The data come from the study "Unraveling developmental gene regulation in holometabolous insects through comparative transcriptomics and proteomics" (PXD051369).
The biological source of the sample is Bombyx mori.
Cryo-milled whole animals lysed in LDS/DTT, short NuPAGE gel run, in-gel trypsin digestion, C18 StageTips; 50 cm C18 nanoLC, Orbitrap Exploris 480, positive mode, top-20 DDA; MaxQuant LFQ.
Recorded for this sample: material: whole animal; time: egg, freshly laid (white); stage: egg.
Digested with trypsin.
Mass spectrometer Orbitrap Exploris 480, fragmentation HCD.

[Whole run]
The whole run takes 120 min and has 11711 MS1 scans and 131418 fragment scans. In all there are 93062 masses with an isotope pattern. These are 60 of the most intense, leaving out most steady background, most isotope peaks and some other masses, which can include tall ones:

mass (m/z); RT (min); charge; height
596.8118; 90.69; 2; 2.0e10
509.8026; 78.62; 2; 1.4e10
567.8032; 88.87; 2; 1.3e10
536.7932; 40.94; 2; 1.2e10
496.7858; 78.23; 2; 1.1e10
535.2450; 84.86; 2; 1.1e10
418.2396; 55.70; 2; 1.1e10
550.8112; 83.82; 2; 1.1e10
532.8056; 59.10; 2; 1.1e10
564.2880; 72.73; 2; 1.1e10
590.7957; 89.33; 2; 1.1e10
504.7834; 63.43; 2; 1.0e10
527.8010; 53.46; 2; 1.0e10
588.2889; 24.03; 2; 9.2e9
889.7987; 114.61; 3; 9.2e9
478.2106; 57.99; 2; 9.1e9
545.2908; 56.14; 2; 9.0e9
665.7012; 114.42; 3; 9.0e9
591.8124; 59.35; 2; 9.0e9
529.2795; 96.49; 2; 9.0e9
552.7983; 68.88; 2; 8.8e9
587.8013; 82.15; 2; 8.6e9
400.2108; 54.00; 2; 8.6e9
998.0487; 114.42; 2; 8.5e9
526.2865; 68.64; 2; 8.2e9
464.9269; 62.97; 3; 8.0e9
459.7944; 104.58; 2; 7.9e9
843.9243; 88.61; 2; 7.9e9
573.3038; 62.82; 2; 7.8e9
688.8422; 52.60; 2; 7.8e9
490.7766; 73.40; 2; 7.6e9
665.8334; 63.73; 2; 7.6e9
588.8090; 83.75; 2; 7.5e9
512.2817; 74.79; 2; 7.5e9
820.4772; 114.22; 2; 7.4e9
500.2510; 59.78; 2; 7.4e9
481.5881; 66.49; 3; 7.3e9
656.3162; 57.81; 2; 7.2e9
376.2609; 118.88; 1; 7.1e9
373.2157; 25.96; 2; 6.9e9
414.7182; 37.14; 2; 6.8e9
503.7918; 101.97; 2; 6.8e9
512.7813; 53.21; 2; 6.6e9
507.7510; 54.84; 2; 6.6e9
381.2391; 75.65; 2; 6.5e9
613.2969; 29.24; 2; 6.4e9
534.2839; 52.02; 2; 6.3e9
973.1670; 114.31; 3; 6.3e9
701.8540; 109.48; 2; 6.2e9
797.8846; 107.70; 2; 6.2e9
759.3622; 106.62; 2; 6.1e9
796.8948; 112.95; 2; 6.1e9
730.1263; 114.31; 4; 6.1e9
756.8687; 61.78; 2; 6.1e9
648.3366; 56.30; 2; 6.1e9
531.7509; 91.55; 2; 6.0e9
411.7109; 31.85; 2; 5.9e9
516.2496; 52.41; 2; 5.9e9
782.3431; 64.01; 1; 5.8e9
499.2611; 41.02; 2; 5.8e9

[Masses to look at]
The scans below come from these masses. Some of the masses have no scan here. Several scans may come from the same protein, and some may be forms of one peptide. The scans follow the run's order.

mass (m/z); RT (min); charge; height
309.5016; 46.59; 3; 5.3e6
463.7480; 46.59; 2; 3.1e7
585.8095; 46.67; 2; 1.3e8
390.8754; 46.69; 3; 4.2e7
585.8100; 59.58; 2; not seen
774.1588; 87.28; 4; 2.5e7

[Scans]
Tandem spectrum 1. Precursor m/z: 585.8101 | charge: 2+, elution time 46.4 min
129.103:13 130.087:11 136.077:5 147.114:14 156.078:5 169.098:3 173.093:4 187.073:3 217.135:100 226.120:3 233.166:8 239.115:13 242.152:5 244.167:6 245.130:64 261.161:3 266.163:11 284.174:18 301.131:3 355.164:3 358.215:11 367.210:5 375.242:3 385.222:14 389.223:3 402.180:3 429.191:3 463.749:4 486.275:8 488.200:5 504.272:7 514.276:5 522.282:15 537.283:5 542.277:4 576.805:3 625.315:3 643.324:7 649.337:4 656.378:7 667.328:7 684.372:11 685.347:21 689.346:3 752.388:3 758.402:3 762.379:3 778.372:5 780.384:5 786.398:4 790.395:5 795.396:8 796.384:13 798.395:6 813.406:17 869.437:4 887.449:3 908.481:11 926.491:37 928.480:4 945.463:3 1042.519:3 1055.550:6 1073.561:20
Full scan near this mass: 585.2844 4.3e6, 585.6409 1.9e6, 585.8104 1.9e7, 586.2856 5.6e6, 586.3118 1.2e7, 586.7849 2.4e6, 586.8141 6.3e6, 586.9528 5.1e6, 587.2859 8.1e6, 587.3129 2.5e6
Fragment matches:
- y1 +K, 147.114
- y2 +H, 284.174
- y3 +T, 385.222
- y4 +H, 522.282
- y5 +Y, 685.347
- y6 +Q, 813.406
- y7 +L, 926.491
- y7^2, 463.749
- y8 +F, 1073.561
- y8^2, 537.283
- b2 +PF, 245.130
- b3 +L, 358.215
- b4 +Q, 486.275
- b5 +Y, 649.337
- b6 +H, 786.398
- b7 +T, 887.449
- y1-H2O, 129.103
- y1-NH3, 130.087
- y2-H2O, 266.163
- y3-H2O, 367.210
- y4-H2O, 504.272
- y6-H2O, 795.396
- y6-NH3, 796.384
- y7-H2O, 908.481
- y8-H2O, 1055.550
- b7-H2O, 869.437
- a2, 217.135
- a6, 758.402
- precursor-H2O^2, 576.805
- internal-FL-CO, 233.166
- internal-HT, 239.115
- internal-LQ, 242.152
- internal-FL, 261.161
- internal-YH, 301.131
- internal-FLQ, 389.223
- internal-YHT, 402.180
- internal-QYH, 429.191
- internal-LQYH, 542.277
- imm(Y), 136.077
Top candidate: PFLQYHTHK
Confidence: 99%
From: Vitellogenin (VG, Q27309)

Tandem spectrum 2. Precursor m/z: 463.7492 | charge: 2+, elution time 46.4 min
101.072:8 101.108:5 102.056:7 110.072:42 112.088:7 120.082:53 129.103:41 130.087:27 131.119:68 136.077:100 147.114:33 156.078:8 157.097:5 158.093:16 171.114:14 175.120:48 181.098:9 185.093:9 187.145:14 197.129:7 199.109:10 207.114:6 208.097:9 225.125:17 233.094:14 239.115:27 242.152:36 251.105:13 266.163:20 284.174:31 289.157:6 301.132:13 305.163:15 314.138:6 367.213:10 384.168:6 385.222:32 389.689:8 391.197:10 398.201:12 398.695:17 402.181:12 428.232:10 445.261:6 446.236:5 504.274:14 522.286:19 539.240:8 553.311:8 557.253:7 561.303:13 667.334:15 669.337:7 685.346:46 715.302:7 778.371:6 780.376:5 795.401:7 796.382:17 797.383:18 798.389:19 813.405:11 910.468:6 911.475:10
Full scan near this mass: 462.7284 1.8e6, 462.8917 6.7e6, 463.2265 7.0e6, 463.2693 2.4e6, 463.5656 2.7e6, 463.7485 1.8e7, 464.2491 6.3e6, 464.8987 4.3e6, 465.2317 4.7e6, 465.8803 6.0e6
Against scan 1, this peptide measures about 244.12 Da lighter. Recurring here: that scan's y1, y2, y3, y4, y5 and y6. Moved by the same mass: that scan's b4 to 242.152 (b2 here).
Fragment matches:
- y1 +K, 147.114
- y2 +H, 284.174
- y3 +T, 385.222
- y4 +H, 522.286
- y5 +Y, 685.346
- y6 +Q, 813.405
- b2 +LQ, 242.152
- y1-H2O, 129.103
- y1-NH3, 130.087
- y2-H2O, 266.163
- y3-H2O, 367.213
- y4-H2O, 504.274
- y5-H2O, 667.334
- y6-H2O, 795.401
- y6-NH3, 796.382
- y6-H2O^2, 398.201
- y6-NH3^2, 398.695
- b2-NH3, 225.125
- internal-HT, 239.115
- internal-YH, 301.132
- internal-YHT-H2O, 384.168
- internal-YHT, 402.181
- internal-YHTH, 539.240
- imm(Q), 101.072
- imm(K), 101.108
- imm(H), 110.072
- imm(Y), 136.077
Top candidate: LQYHTHK
Confidence: 99%
From: Vitellogenin (VG, Q27309)

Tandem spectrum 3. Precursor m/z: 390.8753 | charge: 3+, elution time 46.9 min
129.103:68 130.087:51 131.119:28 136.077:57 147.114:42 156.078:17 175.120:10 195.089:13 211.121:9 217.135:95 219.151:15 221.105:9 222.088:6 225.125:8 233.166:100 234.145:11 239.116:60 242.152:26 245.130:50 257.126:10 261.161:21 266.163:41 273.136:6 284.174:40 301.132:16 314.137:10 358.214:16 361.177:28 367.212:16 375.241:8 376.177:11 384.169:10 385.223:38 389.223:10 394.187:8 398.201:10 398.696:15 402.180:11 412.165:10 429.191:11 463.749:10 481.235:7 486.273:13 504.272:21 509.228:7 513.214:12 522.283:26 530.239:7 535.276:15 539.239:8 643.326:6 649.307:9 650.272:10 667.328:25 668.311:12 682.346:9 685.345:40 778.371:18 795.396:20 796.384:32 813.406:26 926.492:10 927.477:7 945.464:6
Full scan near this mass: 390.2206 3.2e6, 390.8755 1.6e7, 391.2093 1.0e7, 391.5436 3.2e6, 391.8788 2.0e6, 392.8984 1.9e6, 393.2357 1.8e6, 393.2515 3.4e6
The same neutral mass as scan 1, in a different charge state. The peaks in common include scan 1's y1, y2, y3, y4, y5, y6, y7 and y7^2.
Fragment matches:
- y1 +K, 147.114
- y2 +H, 284.174
- y3 +T, 385.223
- y4 +H, 522.283
- y5 +Y, 685.345
- y6 +Q, 813.406
- y7 +L, 926.492
- y7^2, 463.749
- b2 +PF, 245.130
- b3 +L, 358.214
- b4 +Q, 486.273
- y1-H2O, 129.103
- y1-NH3, 130.087
- y2-H2O, 266.163
- y3-H2O, 367.212
- y4-H2O, 504.272
- y5-H2O, 667.328
- y6-H2O, 795.396
- y6-NH3, 796.384
- y6-H2O^2, 398.201
- y6-NH3^2, 398.696
- a2, 217.135
- internal-HT-CO, 211.121
- internal-HT-H2O, 221.105
- internal-FL-CO, 233.166
- internal-HT, 239.116
- internal-LQ, 242.152
- internal-FL, 261.161
- internal-YH-CO, 273.136
- internal-YH, 301.132
- internal-HTH, 376.177
- internal-YHT-H2O, 384.169
- internal-FLQ, 389.223
- internal-YHT, 402.180
- internal-QYH, 429.191
- internal-QYHT, 530.239
- internal-YHTH, 539.239
- imm(Y), 136.077
Top candidate: PFLQYHTHK
Confidence: 99%
From: Vitellogenin (VG, Q27309)

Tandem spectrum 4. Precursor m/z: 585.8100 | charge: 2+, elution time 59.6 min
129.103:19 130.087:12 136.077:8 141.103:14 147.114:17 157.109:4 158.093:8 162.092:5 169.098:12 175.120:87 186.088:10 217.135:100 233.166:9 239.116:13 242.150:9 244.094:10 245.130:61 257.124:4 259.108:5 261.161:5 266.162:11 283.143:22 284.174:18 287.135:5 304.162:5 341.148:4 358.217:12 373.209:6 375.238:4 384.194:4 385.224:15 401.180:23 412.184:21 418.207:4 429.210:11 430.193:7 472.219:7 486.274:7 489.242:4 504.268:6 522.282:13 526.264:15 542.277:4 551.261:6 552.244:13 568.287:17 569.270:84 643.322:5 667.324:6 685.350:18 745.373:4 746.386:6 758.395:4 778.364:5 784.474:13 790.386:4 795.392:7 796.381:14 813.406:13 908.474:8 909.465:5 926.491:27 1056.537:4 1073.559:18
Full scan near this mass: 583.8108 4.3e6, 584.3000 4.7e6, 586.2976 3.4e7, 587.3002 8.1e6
Same precursor as scan 1, but 13 min later. The peaks in common include that scan's y1, y2, y3, y4, y5, y6, y7 and y8.
Fragment matches:
- y1 +K, 147.114
- y2 +H, 284.174
- y3 +T, 385.224
- y4 +H, 522.282
- y5 +Y, 685.350
- y6 +Q, 813.406
- y7 +L, 926.491
- y8 +F, 1073.559
- b2 +PF, 245.130
- b3 +L, 358.217
- b4 +Q, 486.274
- y1-H2O, 129.103
- y1-NH3, 130.087
- y2-H2O, 266.162
- y4-H2O, 504.268
- y6-H2O, 795.392
- y6-NH3, 796.381
- y7-H2O, 908.474
- y7-NH3, 909.465
- y8-NH3, 1056.537
- a2, 217.135
- internal-FL-CO, 233.166
- internal-HT, 239.116
- internal-LQ, 242.150
- internal-FL, 261.161
- internal-LQYH, 542.277
- imm(Y), 136.077
Top candidate: PFLQYHTHK
Confidence: 99%
From: Vitellogenin (VG, Q27309)

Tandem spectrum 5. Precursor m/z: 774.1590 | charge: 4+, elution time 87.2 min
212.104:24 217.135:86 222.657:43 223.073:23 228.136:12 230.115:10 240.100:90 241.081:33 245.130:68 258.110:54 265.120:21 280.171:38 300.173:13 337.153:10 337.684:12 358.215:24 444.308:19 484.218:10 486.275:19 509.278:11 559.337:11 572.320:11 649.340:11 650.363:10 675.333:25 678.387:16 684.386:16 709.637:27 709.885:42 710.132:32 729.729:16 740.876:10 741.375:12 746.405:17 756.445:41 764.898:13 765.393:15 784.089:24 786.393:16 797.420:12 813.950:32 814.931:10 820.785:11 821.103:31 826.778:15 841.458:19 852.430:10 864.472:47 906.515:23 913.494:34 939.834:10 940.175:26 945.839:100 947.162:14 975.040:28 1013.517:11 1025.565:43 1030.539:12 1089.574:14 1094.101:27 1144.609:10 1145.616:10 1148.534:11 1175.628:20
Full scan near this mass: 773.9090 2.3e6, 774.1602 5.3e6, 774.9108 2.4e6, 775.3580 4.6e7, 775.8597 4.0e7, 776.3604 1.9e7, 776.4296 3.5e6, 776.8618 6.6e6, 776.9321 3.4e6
Fragment matches:
- y3 +RIR, 444.308
- y3^2, 222.657
- y4 +D, 559.337
- y4^2, 280.171
- y5^2 +D, 337.684
- y8 +NIE, 1030.539
- y9^2 +I, 572.320
- y11^2 +LV, 678.387
- y13^2 +GV, 756.445
- y14^2 +D, 813.950
- y17^3 +THK[+58.0055], 684.386
- y23^4, 709.885
- b2 +EQ, 258.110
- b18^2, 1089.574
- y6-NH3, 786.393
- y8-NH3, 1013.517
- b2-H2O, 240.100
- b2-NH3, 241.081
- b3-H2O, 337.153
- b4-H2O, 484.218
- a2, 230.115
- internal-PFL, 358.215
- internal-QPFL, 486.275
- internal-PFLQY, 649.340
- y23^4 13C, 710.132
Top candidate: EQPFLQYHTHK[+58.0055]DGVLVINIEDDRIR
Confidence: 35%
Also possible: other (65%)
From: Vitellogenin (VG, Q27309), if the peptide is right

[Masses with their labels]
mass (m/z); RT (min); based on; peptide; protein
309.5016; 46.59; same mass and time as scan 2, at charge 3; LQYHTHK; VG
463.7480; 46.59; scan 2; LQYHTHK; VG
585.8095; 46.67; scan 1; PFLQYHTHK; VG
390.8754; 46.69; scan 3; PFLQYHTHK; VG
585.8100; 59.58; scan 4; PFLQYHTHK; VG
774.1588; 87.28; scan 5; EQPFLQYHTHK[+58.0055]DGVLVINIEDDRIR (only a guess); VG, if the peptide is right

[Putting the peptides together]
- Scans 1, 2, 3 and 4: 2 peptides of Vitellogenin (VG, Q27309). These scans cover residues 1557-1565 of its 1782 residues. Scan 5 may belong here too.